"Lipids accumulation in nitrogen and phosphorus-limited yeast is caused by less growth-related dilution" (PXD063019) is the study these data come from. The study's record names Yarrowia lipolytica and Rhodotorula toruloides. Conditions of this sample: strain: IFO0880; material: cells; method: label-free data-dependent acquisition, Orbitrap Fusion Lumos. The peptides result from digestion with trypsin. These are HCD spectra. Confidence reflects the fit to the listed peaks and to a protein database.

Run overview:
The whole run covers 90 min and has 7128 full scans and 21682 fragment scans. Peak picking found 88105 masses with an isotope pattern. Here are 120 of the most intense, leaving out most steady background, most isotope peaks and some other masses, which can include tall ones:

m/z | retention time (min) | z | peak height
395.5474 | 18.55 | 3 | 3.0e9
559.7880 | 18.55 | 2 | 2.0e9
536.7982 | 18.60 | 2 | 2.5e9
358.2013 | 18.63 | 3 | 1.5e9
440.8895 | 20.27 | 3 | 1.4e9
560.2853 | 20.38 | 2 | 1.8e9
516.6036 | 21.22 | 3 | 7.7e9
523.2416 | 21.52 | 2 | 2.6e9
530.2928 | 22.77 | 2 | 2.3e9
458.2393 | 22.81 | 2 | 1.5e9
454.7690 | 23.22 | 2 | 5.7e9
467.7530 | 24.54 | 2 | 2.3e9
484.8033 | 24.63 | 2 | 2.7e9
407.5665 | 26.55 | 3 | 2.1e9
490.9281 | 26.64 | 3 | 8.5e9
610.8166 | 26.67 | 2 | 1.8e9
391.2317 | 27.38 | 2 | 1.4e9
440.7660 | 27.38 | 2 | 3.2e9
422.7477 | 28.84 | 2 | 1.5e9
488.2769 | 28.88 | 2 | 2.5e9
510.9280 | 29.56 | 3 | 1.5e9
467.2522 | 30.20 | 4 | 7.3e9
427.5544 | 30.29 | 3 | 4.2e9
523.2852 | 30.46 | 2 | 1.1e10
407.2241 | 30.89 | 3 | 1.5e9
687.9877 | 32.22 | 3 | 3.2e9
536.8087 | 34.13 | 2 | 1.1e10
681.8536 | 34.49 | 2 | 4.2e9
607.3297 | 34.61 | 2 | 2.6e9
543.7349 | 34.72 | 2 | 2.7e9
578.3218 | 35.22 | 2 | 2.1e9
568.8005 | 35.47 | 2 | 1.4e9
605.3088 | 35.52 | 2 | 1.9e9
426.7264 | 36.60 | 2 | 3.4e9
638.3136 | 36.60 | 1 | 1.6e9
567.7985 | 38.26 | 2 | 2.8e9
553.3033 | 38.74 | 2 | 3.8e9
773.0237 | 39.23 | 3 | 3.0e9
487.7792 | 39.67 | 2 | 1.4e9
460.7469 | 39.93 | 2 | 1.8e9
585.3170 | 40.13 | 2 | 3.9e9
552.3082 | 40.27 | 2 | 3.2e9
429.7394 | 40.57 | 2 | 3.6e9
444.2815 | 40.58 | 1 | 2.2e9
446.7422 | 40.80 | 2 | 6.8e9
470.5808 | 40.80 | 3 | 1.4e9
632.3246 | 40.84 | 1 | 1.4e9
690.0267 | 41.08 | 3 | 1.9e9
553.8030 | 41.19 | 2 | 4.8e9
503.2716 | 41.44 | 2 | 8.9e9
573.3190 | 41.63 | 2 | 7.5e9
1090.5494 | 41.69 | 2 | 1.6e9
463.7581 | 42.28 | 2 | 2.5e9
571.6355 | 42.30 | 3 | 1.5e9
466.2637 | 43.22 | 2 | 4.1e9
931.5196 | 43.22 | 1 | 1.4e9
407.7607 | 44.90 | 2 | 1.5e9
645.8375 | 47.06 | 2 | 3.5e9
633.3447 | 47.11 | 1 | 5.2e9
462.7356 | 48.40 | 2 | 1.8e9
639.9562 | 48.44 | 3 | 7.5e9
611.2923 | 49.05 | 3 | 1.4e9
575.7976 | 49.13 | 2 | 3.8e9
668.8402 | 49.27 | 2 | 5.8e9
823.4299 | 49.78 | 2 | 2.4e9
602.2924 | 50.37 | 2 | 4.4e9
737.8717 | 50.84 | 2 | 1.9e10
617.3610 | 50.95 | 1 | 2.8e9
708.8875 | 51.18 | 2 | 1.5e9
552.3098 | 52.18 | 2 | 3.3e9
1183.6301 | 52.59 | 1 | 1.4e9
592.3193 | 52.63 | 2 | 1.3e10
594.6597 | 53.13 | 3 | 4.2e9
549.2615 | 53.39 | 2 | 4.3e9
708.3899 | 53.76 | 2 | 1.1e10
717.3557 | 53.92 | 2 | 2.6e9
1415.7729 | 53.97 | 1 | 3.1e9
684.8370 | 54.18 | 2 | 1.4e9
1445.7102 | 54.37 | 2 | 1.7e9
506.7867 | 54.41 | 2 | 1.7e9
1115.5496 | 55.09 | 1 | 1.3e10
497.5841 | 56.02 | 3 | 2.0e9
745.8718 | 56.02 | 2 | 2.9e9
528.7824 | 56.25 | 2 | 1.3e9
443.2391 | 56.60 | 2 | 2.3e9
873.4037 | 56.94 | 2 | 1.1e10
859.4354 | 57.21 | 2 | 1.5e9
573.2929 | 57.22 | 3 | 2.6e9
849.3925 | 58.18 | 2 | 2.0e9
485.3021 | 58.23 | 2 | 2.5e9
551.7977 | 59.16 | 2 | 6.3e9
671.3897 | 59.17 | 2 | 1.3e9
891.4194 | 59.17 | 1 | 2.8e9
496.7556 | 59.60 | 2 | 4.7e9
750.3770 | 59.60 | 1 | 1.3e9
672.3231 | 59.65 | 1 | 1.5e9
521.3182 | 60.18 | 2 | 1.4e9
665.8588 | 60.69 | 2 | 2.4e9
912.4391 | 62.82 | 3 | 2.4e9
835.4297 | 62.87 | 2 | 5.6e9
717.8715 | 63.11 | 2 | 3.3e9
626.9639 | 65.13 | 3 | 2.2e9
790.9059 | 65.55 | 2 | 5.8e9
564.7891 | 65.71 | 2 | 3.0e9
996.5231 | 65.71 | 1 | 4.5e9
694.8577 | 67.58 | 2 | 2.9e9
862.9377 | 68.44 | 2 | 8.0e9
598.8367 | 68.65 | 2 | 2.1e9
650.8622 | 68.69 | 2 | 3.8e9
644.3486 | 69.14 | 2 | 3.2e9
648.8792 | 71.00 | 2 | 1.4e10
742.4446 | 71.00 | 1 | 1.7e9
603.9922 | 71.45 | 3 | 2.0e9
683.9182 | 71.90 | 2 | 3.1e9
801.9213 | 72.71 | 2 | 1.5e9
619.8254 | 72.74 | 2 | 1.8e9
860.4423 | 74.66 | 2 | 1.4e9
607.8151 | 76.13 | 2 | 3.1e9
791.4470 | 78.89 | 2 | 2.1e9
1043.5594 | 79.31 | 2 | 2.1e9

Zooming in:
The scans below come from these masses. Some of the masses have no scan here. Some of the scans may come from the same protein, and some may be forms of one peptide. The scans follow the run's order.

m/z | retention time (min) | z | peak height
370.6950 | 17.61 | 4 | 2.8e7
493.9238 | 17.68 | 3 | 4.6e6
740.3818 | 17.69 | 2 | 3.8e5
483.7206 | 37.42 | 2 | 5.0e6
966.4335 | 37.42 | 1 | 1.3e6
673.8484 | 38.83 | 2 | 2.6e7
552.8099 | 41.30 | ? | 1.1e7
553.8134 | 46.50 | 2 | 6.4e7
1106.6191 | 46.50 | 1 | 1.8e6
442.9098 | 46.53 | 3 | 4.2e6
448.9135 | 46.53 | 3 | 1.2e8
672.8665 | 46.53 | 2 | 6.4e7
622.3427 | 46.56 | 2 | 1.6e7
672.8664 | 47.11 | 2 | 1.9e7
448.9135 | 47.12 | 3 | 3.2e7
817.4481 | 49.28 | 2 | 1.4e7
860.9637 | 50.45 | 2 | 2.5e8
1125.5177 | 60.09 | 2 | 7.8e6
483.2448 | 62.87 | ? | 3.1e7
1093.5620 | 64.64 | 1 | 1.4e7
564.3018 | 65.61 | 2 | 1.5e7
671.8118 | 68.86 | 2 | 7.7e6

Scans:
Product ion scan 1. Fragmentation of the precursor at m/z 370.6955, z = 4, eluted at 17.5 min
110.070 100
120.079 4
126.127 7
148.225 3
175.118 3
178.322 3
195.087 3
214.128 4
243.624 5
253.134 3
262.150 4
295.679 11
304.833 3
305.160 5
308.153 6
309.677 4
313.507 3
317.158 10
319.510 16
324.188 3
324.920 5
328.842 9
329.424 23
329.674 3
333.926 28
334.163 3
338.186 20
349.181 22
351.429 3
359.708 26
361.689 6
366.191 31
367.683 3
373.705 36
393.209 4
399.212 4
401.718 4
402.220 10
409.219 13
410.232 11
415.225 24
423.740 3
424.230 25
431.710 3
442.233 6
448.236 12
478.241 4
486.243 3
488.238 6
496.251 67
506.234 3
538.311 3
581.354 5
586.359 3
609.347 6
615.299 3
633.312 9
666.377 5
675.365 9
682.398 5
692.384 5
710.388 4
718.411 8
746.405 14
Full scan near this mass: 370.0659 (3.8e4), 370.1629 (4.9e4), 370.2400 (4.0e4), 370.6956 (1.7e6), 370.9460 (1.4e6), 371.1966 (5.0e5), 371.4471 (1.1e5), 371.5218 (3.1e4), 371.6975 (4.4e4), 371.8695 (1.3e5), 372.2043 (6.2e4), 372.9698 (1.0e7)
Explained peaks:
409.219: y3 +SRF
496.251: y4 +S
633.312: y5 +H
317.158: y5^2
367.683: y6^2 +T
431.710: y8^2 +GA
195.087: b2 +HG
448.236: b4 +RP
253.134: b5^2 +G
309.677: b6^2 +I
675.365: b7 +G
338.186: b7^2
746.405: b8 +A
373.705: b8^2
424.230: b9^2 +T
328.842: b10^3 +H
305.160: y2-NH3
478.241: y4-H2O
615.299: y5-H2O
308.153: y5-H2O^2
334.163: b3-NH3
488.238: b5-NH3
329.674: b7-NH3^2
415.225: b9-H2O^2
718.411: a8
366.191: precursor-H2O^4
214.128: int. GR
110.070: imm H
120.079: imm F
What it could be:
1. HGRPGIGATHSSRF (99%)

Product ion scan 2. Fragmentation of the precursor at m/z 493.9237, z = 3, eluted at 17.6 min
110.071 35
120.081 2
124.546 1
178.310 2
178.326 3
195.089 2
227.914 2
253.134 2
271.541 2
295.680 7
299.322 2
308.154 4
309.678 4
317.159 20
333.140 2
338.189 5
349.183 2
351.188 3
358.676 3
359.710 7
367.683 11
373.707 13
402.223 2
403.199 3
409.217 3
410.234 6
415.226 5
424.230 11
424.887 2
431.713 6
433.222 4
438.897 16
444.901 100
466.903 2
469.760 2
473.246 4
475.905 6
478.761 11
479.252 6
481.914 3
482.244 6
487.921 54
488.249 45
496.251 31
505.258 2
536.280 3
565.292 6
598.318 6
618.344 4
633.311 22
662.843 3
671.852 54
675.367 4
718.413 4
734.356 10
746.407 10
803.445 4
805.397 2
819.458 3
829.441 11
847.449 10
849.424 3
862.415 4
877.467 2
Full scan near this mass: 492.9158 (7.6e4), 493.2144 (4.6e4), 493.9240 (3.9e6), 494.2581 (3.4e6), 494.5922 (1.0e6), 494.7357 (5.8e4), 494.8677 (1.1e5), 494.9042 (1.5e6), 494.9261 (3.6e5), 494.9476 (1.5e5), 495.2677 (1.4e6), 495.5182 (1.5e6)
Same neutral mass as scan 1, at another charge and at about the same time. The peaks in common include scan 1's b8^2, b9^2, y3, y4, y5, y5^2, y6^2 and y8^2.
Explained peaks:
409.217: y3 +SRF
496.251: y4 +S
633.311: y5 +H
317.159: y5^2
734.356: y6 +T
367.683: y6^2
805.397: y7 +A
403.199: y7^2
862.415: y8 +G
431.713: y8^2
488.249: y9^2 +I
565.292: y11^2 +PG
671.852: y13^2 +GR
195.089: b2 +HG
351.188: b3 +R
505.258: b5 +PG
253.134: b5^2
618.344: b6 +I
309.678: b6^2
675.367: b7 +G
338.189: b7^2
746.407: b8 +A
373.707: b8^2
847.449: b9 +T
424.230: b9^2
536.280: b11^2 +HS
308.154: y5-H2O^2
358.676: y6-H2O^2
479.252: y9-H2O^2
662.843: y13-H2O^2
829.441: b9-H2O
415.226: b9-H2O^2
718.413: a8
819.458: a9
487.921: precursor-H2O^3
110.071: imm H
120.081: imm F
What it could be:
1. HGRPGIGATHSSRF (99%)

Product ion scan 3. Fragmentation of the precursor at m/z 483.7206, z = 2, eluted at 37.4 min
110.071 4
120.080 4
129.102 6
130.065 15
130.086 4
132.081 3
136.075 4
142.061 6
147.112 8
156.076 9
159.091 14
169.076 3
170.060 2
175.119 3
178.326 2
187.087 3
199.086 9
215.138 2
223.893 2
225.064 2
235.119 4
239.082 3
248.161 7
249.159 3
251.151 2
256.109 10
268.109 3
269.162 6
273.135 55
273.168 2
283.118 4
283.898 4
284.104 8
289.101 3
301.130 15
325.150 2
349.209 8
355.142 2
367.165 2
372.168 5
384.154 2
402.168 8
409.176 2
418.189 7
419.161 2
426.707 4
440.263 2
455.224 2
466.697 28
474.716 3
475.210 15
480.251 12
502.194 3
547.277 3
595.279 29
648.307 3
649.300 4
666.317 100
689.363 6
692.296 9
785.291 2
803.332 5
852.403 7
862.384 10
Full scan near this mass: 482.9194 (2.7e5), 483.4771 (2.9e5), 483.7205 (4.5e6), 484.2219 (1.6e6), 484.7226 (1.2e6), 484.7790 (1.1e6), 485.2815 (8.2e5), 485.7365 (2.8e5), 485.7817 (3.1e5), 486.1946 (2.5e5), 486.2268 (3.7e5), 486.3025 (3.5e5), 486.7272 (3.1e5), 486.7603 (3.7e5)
Explained peaks:
147.112: y1 +K
248.161: y2 +T
349.209: y3 +T
480.251: y4 +M
595.279: y5 +D
666.317: y6 +A
852.403: y7 +W
426.707: y7^2
301.130: b2 +NW
372.168: b3 +A
129.102: y1-H2O
130.086: y1-NH3
648.307: y6-H2O
325.150: y6-NH3^2
418.189: y7-NH3^2
283.118: b2-H2O
284.104: b2-NH3
355.142: b3-NH3
273.135: a2
474.716: precursor-H2O^2
475.210: precursor-NH3^2
419.161: int. ADMT
159.091: imm W
What it could be:
1. NWADMTTK (99%)

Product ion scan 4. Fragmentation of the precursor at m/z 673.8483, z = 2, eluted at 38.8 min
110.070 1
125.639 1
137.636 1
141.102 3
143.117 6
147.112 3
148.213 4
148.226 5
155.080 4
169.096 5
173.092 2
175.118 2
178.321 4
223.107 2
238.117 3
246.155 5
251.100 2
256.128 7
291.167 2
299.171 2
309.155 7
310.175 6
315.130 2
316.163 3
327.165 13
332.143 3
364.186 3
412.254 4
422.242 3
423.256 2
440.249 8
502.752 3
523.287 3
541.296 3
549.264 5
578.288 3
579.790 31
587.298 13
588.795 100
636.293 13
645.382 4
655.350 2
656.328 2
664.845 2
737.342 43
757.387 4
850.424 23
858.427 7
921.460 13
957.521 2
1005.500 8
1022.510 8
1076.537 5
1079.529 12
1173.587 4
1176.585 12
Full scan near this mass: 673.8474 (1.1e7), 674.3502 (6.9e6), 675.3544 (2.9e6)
Explained peaks:
175.118: y1 +R
246.155: y2 +A
549.264: y5 +SSE
636.293: y6 +S
737.342: y7 +T
850.424: y8 +I
921.460: y9 +A
1022.510: y10 +T
1079.529: y11 +G
1176.585: y12 +P
588.795: y12^2
502.752: y10-H2O^2
579.790: y12-H2O^2
143.117: a2
664.845: precursor-H2O^2
155.080: int. PG
173.092: int. TA
238.117: int. PGT-H2O
256.128: int. PGT
327.165: int. PGTA
440.249: int. PGTAI
541.296: int. PGTAIT
What it could be:
1. GIPGTAITSSSEAR (99%)

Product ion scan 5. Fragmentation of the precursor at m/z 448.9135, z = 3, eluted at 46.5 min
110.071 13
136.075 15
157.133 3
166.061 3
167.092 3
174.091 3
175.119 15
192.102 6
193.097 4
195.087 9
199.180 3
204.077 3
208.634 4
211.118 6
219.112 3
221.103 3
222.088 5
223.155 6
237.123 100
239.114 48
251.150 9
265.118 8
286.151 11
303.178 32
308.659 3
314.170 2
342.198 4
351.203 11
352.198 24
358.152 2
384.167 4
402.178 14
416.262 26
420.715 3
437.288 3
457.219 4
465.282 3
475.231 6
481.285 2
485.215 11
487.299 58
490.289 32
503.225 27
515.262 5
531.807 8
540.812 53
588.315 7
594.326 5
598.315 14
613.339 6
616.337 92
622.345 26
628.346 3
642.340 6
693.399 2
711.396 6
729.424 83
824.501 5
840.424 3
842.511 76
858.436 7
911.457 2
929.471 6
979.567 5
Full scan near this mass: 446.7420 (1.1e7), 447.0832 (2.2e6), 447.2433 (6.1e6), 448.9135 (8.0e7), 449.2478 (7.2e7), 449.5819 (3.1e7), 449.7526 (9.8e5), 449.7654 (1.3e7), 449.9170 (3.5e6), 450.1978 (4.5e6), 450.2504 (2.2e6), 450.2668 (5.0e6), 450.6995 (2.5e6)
Explained peaks:
175.119: y1 +R
303.178: y2 +Q
416.262: y3 +I
208.634: y3^2
487.299: y4 +A
616.337: y5 +E
729.424: y6 +I
842.511: y7 +I
979.567: y8 +H
490.289: y8^2
540.812: y9^2 +T
622.345: y10^2 +Y
265.118: b2 +TY
503.225: b4 +TH
308.659: b5^2 +I
858.436: b7 +IE
929.471: b8 +A
286.151: y2-NH3
824.501: y7-H2O
481.285: y8-H2O^2
531.807: y9-H2O^2
613.339: y10-H2O^2
485.215: b4-H2O
840.424: b7-H2O
420.715: b7-H2O^2
911.457: b8-H2O
237.123: a2
475.231: a4
211.118: int. TH-CO
221.103: int. TH-H2O
223.155: int. HI-CO
239.114: int. TH
251.150: int. HI
314.170: int. IEA
352.198: int. THI
384.167: int. YTH-H2O
402.178: int. YTH
465.282: int. THII
515.262: int. YTHI
110.071: imm H
136.075: imm Y
What it could be:
1. TYTHIIEAIQR (99%)

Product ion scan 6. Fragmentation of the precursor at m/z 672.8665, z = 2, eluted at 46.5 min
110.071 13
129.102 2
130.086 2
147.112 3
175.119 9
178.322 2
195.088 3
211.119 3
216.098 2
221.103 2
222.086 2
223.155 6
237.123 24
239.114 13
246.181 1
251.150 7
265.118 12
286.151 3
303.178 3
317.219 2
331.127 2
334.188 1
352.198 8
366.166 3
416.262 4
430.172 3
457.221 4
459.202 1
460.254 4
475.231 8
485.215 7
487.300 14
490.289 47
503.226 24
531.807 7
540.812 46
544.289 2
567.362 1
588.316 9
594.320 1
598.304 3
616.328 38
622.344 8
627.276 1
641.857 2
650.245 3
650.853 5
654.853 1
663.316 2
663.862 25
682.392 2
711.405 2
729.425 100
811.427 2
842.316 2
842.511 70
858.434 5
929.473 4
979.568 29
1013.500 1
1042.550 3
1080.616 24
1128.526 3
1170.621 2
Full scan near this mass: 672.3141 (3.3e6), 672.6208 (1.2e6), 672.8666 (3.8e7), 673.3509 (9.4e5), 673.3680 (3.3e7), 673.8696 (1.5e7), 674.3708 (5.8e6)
Same neutral mass as scan 5, at another charge and at about the same time. Shared peaks include scan 5's y3, y4, y6, y7, y8, y8^2, y9^2 and y10^2.
Explained peaks:
175.119: y1 +R
303.178: y2 +Q
416.262: y3 +I
487.300: y4 +A
729.425: y6 +IE
842.511: y7 +I
979.568: y8 +H
490.289: y8^2
1080.616: y9 +T
540.812: y9^2
622.344: y10^2 +Y
265.118: b2 +TY
366.166: b3 +T
503.226: b4 +H
858.434: b7 +IIE
929.473: b8 +A
1042.550: b9 +I
1170.621: b10 +Q
286.151: y2-NH3
531.807: y9-H2O^2
485.215: b4-H2O
598.304: b5-H2O
237.123: a2
475.231: a4
663.862: precursor-H2O^2
211.119: int. TH-CO
221.103: int. TH-H2O
223.155: int. HI-CO
239.114: int. TH
251.150: int. HI
334.188: int. THI-H2O
352.198: int. THI
110.071: imm H
What it could be:
1. TYTHIIEAIQR (99%)

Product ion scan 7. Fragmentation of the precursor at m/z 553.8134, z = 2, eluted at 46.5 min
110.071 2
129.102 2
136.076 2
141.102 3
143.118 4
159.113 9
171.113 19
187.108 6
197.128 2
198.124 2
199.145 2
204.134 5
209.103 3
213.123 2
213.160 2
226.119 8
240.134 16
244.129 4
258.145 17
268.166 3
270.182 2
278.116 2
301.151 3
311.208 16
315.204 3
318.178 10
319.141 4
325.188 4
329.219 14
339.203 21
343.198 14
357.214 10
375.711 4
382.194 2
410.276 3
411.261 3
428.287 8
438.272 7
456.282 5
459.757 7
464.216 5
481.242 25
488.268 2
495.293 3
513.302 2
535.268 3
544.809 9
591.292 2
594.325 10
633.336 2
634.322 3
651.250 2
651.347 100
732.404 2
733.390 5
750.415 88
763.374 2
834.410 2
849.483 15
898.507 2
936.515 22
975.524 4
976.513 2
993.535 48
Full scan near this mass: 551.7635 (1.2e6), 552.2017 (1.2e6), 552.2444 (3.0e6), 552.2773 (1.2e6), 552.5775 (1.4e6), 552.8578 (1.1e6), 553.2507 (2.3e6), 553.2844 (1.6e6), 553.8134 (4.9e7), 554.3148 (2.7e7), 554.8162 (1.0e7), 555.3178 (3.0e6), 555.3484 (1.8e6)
Explained peaks:
204.134: y2 +GK
318.178: y3 +N
481.242: y4 +Y
594.325: y5 +I
651.347: y6 +G
750.415: y7 +V
375.711: y7^2
849.483: y8 +V
936.515: y9 +S
993.535: y10 +G
171.113: b2 +IG
258.145: b3 +S
357.214: b4 +V
456.282: b5 +V
513.302: b6 +G
129.102: y1-H2O
187.108: y2-NH3
301.151: y3-NH3
464.216: y4-NH3
634.322: y6-NH3
733.390: y7-NH3
459.757: y9-H2O^2
975.524: y10-H2O
976.513: y10-NH3
488.268: y10-H2O^2
240.134: b3-H2O
339.203: b4-H2O
438.272: b5-H2O
495.293: b6-H2O
143.118: a2
329.219: a4
428.287: a5
544.809: precursor-H2O^2
199.145: int. VV
226.119: int. GSV-H2O
244.129: int. GSV
270.182: int. VGI
278.116: int. YN
343.198: int. GSVV
136.076: imm Y
What it could be:
1. IGSVVGIYNGK (99%)

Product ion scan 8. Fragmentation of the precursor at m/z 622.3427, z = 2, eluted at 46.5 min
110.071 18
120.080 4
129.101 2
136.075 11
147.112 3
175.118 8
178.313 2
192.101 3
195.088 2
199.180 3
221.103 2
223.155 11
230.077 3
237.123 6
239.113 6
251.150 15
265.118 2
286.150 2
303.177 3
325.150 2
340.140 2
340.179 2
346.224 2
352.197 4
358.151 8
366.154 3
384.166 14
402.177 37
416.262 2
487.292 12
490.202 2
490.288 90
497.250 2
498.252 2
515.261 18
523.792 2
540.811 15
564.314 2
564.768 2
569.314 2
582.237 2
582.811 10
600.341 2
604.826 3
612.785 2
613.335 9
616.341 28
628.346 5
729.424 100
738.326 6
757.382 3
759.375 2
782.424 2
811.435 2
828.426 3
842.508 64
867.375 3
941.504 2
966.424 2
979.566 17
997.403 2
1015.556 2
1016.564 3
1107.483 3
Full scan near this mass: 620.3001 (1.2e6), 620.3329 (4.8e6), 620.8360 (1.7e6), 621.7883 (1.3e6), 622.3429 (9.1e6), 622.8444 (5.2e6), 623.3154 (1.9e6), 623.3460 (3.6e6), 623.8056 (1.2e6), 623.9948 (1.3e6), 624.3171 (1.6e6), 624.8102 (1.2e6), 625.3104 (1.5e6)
Compared with scan 6, this peptide measures about 101.05 Da lighter. Shared peaks include that scan's y1, y2, y3, y6, y7, y8, y8^2 and y9^2. Shifted by that mass: that scan's b3 to 265.118 (b2 here), b4 to 402.177 (b3 here), b7 to 757.382 (b6 here), b8 to 828.426 (b7 here), b9 to 941.504 (b8 here).
Explained peaks:
175.118: y1 +R
303.177: y2 +Q
416.262: y3 +I
616.341: y5 +EA
729.424: y6 +I
842.508: y7 +I
979.566: y8 +H
490.288: y8^2
540.811: y9^2 +T
265.118: b2 +YT
402.177: b3 +H
515.261: b4 +I
628.346: b5 +I
757.382: b6 +E
828.426: b7 +A
941.504: b8 +I
286.150: y2-NH3
384.166: b3-H2O
497.250: b4-H2O
237.123: a2
613.335: precursor-H2O^2
221.103: int. TH-H2O
223.155: int. HI-CO
239.113: int. TH
251.150: int. HI
352.197: int. THI
110.071: imm H
136.075: imm Y
What it could be:
1. YTHIIEAIQR (99%)

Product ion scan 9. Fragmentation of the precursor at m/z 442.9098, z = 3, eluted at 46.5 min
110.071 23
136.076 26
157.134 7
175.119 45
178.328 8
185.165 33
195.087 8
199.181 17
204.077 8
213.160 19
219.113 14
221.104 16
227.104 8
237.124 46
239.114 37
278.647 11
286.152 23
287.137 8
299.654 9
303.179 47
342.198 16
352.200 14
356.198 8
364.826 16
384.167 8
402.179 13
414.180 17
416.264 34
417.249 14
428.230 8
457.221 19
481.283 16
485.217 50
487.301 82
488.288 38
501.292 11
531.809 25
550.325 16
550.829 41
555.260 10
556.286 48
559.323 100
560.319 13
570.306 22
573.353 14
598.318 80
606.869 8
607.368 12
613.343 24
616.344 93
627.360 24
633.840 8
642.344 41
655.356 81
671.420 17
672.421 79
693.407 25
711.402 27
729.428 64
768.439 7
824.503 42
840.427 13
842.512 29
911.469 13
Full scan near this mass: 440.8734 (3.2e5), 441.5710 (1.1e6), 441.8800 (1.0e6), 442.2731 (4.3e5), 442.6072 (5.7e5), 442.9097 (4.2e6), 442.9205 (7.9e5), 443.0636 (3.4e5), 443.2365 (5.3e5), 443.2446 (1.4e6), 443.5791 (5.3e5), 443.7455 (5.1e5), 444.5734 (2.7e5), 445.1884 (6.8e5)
Against scan 6, this peptide measures about 18.01 Da lighter. The peaks in common include that scan's y1, y2, y3, y4, y6 and y7. Moved by the same mass, divided by the ion's charge: that scan's b4 to 485.217, b7 to 840.427, b8 to 911.469, y9^2 to 531.809, y10^2 to 613.343.
Explained peaks:
175.119: y1 +R
303.179: y2 +Q
416.264: y3 +I
487.301: y4 +A
616.344: y5 +E
729.428: y6 +I
842.512: y7 +I
531.809: y9^2 +T(-h2o)H
613.343: y10^2 +Y
485.217: b4
299.654: b5^2 +I
356.198: b6^2 +I
840.427: b7 +E
911.469: b8 +A
286.152: y2-NH3
824.503: y7-H2O
481.283: y8-H2O^2
237.124: a2
457.221: a4
221.104: int. T(-h2o)H
384.167: int. YT(-h2o)H
110.071: imm H
136.076: imm Y
What it could be:
1. TYT(-h2o)HIIEAIQR (55%)

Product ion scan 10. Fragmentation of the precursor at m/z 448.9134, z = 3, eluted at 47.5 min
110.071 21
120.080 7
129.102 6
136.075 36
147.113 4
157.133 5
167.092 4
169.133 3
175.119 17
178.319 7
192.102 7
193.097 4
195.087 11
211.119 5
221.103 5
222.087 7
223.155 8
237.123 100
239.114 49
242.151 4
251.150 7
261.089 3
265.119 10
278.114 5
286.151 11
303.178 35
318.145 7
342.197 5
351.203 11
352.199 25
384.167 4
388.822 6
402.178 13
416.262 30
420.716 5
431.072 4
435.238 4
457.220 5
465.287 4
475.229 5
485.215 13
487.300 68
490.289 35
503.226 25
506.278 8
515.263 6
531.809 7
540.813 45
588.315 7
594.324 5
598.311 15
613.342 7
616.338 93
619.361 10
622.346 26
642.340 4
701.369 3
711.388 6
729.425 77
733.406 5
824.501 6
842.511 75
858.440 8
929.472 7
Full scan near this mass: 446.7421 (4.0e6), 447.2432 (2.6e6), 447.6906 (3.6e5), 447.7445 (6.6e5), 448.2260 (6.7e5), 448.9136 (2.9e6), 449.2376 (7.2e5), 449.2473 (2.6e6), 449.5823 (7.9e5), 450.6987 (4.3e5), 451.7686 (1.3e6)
The same neutral mass as scan 6, in a different charge state. The peaks in common include scan 6's y2, y3, y4, y6, y7, y8^2, y9^2 and y10^2.
Explained peaks:
175.119: y1 +R
303.178: y2 +Q
416.262: y3 +I
487.300: y4 +A
616.338: y5 +E
729.425: y6 +I
842.511: y7 +I
490.289: y8^2 +H
540.813: y9^2 +T
622.346: y10^2 +Y
265.119: b2 +TY
503.226: b4 +TH
858.440: b7 +IIE
929.472: b8 +A
286.151: y2-NH3
824.501: y7-H2O
531.809: y9-H2O^2
613.342: y10-H2O^2
485.215: b4-H2O
711.388: b6-H2O
420.716: b7-H2O^2
237.123: a2
475.229: a4
211.119: int. TH-CO
221.103: int. TH-H2O
223.155: int. HI-CO
239.114: int. TH
242.151: int. IQ
251.150: int. HI
352.199: int. THI
384.167: int. YTH-H2O
402.178: int. YTH
515.263: int. YTHI
110.071: imm H
136.075: imm Y
What it could be:
1. TYTHIIEAIQR (99%)

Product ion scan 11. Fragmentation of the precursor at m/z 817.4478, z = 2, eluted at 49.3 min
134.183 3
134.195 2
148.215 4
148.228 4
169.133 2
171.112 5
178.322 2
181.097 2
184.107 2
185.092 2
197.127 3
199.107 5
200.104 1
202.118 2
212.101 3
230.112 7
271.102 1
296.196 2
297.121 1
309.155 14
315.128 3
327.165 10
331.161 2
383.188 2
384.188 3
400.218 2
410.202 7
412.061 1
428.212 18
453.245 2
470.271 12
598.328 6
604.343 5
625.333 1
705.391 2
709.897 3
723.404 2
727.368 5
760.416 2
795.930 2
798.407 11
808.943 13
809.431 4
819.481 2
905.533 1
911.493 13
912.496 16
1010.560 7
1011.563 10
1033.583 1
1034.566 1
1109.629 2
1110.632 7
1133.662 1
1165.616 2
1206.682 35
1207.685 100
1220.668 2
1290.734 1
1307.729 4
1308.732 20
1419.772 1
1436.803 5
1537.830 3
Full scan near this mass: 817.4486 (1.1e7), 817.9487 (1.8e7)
Explained peaks:
470.271: y4
598.328: y5 +Q
727.368: y6 +E
798.407: y7 +A
911.493: y8 +L
1010.560: y9 +V
1109.629: y10 +V
1206.682: y11 +P
1307.729: y12 +T
199.107: b2 +PT
327.165: b3 +Q
428.212: b4 +T
723.404: b7 +PVV
453.245: y4-NH3
181.097: b2-H2O
309.155: b3-H2O
410.202: b4-H2O
705.391: b7-H2O
171.112: a2
400.218: a4
169.133: int. PV-CO
197.127: int. PV
202.118: int. TQ-CO
212.101: int. TQ-H2O
230.112: int. TQ
296.196: int. PVV
331.161: int. TQT
What it could be:
1. PTQTPVVLAEQPPTR (99%)

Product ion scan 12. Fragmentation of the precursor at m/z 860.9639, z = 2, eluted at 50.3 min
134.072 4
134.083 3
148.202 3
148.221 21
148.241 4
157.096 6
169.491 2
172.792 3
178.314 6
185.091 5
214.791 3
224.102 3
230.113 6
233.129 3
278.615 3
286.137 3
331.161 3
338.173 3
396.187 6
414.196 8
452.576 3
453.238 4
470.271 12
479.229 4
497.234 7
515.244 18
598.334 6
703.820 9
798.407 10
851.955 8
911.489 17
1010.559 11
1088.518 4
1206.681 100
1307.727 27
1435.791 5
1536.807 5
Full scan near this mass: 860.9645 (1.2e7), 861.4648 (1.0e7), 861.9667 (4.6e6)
Relative to scan 11, this peptide measures about 87.03 Da heavier. Recurring here: scan 11's y4, y5, y7, y8, y9, y11 and y12. Shifted by that mass: that scan's b2 to 286.137 (b3 here), b3 to 414.196 (b4 here), b4 to 515.244 (b5 here).
Explained peaks:
470.271: y4
598.334: y5 +Q
798.407: y7 +AE
911.489: y8 +L
1010.559: y9 +V
1206.681: y11 +PV
1307.727: y12 +T
1435.791: y13 +Q
185.091: b2 +SP
286.137: b3 +T
414.196: b4 +Q
515.244: b5 +T
453.238: y4-NH3
396.187: b4-H2O
497.234: b5-H2O
157.096: a2
851.955: precursor-H2O^2
230.113: int. TQ
331.161: int. TQT
What it could be:
1. SPTQTPVVLAEQPPTR (99%)

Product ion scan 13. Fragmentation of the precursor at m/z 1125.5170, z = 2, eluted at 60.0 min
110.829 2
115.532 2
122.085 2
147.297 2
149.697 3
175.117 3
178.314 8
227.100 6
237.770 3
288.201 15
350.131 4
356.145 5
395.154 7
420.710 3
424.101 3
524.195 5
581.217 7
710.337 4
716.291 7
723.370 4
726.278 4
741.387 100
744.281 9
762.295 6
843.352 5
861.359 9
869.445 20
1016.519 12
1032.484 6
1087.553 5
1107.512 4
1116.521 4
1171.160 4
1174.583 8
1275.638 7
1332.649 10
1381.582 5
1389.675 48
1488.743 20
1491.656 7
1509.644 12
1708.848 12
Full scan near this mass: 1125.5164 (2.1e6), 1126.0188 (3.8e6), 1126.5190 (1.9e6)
Explained peaks:
175.117: y1 +R
288.201: y2 +L
741.387: y7
869.445: y9 +GA
1016.519: y10 +F
1087.553: y11 +A
1174.583: y12 +S
1275.638: y13 +T
1332.649: y14 +G
1389.675: y15 +G
1488.743: y16 +V
1032.484: y21^2
762.295: b7
861.359: b8 +V
1381.582: b14
1509.644: b16 +GA
723.370: y7-H2O
395.154: b4-H2O
524.195: b5-H2O
581.217: b6-H2O
744.281: b7-H2O
843.352: b8-H2O
1116.521: precursor-H2O^2
227.100: int. PE
350.131: int. EGY
356.145: int. PEE
What it could be:
1. EGPEEGYVGGTSAFGAPPGSDLR (99%)

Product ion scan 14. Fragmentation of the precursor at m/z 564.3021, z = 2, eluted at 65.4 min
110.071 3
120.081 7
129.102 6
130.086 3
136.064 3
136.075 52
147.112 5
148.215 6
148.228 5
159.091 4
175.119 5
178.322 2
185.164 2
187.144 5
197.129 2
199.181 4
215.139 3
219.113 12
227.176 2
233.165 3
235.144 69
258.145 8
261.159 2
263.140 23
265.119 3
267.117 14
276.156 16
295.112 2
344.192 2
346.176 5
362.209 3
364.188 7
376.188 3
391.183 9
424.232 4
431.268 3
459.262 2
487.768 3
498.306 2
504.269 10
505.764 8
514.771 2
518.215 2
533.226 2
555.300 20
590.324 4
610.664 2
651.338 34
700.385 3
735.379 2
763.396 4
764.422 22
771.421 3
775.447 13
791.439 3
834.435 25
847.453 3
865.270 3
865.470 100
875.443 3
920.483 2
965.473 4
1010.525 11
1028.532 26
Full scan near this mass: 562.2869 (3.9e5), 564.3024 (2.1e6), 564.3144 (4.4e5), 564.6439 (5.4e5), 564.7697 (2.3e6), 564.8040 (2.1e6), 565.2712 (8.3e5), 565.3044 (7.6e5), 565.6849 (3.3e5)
Explained peaks:
147.112: y1 +K
276.156: y2 +E
391.183: y3 +D
504.269: y4 +L
651.338: y5 +F
764.422: y6 +L
865.470: y7 +T
1028.532: y8 +Y
514.771: y8^2
263.140: b2 +VY
364.188: b3 +T
129.102: y1-H2O
130.086: y1-NH3
258.145: y2-H2O
847.453: y7-H2O
424.232: y7-H2O^2
1010.525: y8-H2O
505.764: y8-H2O^2
346.176: b3-H2O
459.262: b4-H2O
834.435: b7-H2O
235.144: a2
555.300: precursor-H2O^2
187.144: int. TL-CO
197.129: int. TL-H2O
215.139: int. TL
233.165: int. LF-CO
261.159: int. LF
265.119: int. YT
362.209: int. TLF
376.188: int. FLD
120.081: imm F
136.075: imm Y
What it could be:
1. VYTLFLDEK (99%)

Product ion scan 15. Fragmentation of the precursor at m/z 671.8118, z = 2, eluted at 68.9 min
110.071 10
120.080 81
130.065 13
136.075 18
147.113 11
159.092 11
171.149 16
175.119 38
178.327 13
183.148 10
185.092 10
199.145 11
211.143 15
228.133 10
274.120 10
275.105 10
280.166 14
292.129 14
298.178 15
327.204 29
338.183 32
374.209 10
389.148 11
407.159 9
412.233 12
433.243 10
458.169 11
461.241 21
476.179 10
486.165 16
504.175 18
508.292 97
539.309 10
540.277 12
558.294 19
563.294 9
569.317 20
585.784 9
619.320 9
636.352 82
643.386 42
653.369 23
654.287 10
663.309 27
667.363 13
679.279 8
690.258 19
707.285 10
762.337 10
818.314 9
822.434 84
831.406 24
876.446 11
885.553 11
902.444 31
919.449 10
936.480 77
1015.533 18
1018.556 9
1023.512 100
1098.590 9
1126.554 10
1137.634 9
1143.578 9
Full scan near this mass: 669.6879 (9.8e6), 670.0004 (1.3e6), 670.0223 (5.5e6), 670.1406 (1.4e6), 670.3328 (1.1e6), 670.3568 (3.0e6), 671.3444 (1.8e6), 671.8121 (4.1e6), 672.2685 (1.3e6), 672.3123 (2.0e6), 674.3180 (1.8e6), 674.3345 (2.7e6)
Explained peaks:
175.119: y1 +R
338.183: y2 +Y
508.292: y4 +GL
636.352: y5 +Q
822.434: y6 +W
936.480: y7 +N
1023.512: y8 +S
585.784: y9^2 +F
407.159: b4
707.285: b6 +NW
619.320: y5-NH3
919.449: y7-NH3
389.148: b4-H2O
504.175: b5-NH3
690.258: b6-NH3
818.314: b7-NH3
292.129: a3
663.309: precursor-NH3^2
120.080: imm F
136.075: imm Y
159.092: imm W
What it could be:
1. DGFSNWQGLYR (99%)

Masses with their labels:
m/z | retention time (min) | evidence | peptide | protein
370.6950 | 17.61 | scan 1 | HGRPGIGATHSSRF | 40S ribosomal protein s15 (A0A511KDW7)
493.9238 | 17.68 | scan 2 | HGRPGIGATHSSRF | 40S ribosomal protein s15 (A0A511KDW7)
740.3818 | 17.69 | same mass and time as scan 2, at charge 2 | HGRPGIGATHSSRF | 40S ribosomal protein s15 (A0A511KDW7)
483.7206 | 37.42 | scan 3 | NWADMTTK | Alpha/Beta hydrolase fold (A0A0K3CFK3)
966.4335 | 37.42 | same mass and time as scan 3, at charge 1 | NWADMTTK | Alpha/Beta hydrolase fold (A0A0K3CFK3)
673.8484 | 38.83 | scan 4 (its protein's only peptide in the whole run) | GIPGTAITSSSEAR | Proteophosphoglycan ppg4 (A0A0K3CQC2) (rests on one peptide)
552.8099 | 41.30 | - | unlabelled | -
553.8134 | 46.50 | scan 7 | IGSVVGIYNGK | 40S ribosomal protein s15 (A0A511KDW7)
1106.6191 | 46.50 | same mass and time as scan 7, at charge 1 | IGSVVGIYNGK | 40S ribosomal protein s15 (A0A511KDW7)
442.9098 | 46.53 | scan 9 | TYT(-h2o)HIIEAIQR (uncertain) | Alternative oxidase (A0A061B4L4), if the peptide is right
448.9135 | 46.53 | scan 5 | TYTHIIEAIQR | Alternative oxidase (A0A061B4L4)
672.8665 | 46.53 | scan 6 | TYTHIIEAIQR | Alternative oxidase (A0A061B4L4)
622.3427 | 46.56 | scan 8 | YTHIIEAIQR | Alternative oxidase (A0A061B4L4)
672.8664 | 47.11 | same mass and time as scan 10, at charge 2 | TYTHIIEAIQR | Alternative oxidase (A0A061B4L4)
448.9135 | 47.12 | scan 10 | TYTHIIEAIQR | Alternative oxidase (A0A061B4L4)
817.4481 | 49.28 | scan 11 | PTQTPVVLAEQPPTR | Alternative oxidase (A0A061B4L4)
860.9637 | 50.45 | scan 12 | SPTQTPVVLAEQPPTR | Alternative oxidase (A0A061B4L4)
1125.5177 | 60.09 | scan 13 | EGPEEGYVGGTSAFGAPPGSDLR | Alpha/Beta hydrolase fold (A0A0K3CFK3)
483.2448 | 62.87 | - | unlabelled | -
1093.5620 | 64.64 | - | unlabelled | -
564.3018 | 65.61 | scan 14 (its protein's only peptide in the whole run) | VYTLFLDEK | RuvB-like helicase 2 (A0A511K9I9) (rests on one peptide)
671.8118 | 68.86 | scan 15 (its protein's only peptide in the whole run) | DGFSNWQGLYR | Rhodanese domain-containing protein (A0A0K3CPK8) (rests on one peptide)

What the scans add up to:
- Scans 1, 2 and 7: 2 peptides of 40S ribosomal protein s15 (Rt10032_c03g1631, A0A511KDW7). These scans cover residues 94-104 and 132-145 of its 149 residues.
- Scans 3 and 13: 2 peptides of Alpha/Beta hydrolase fold (FGENESH: predicted gene_6.120, A0A0K3CFK3). These scans cover residues 39-46 and 73-95 of its 604 residues.
- Scans 5, 6, 8, 10, 11 and 12: 4 peptides of Alternative oxidase (RHTO0S_09e04192g, A0A061B4L4). These scans cover residues 41-56 and 279-289 of its 396 residues. Scan 9 may belong here too.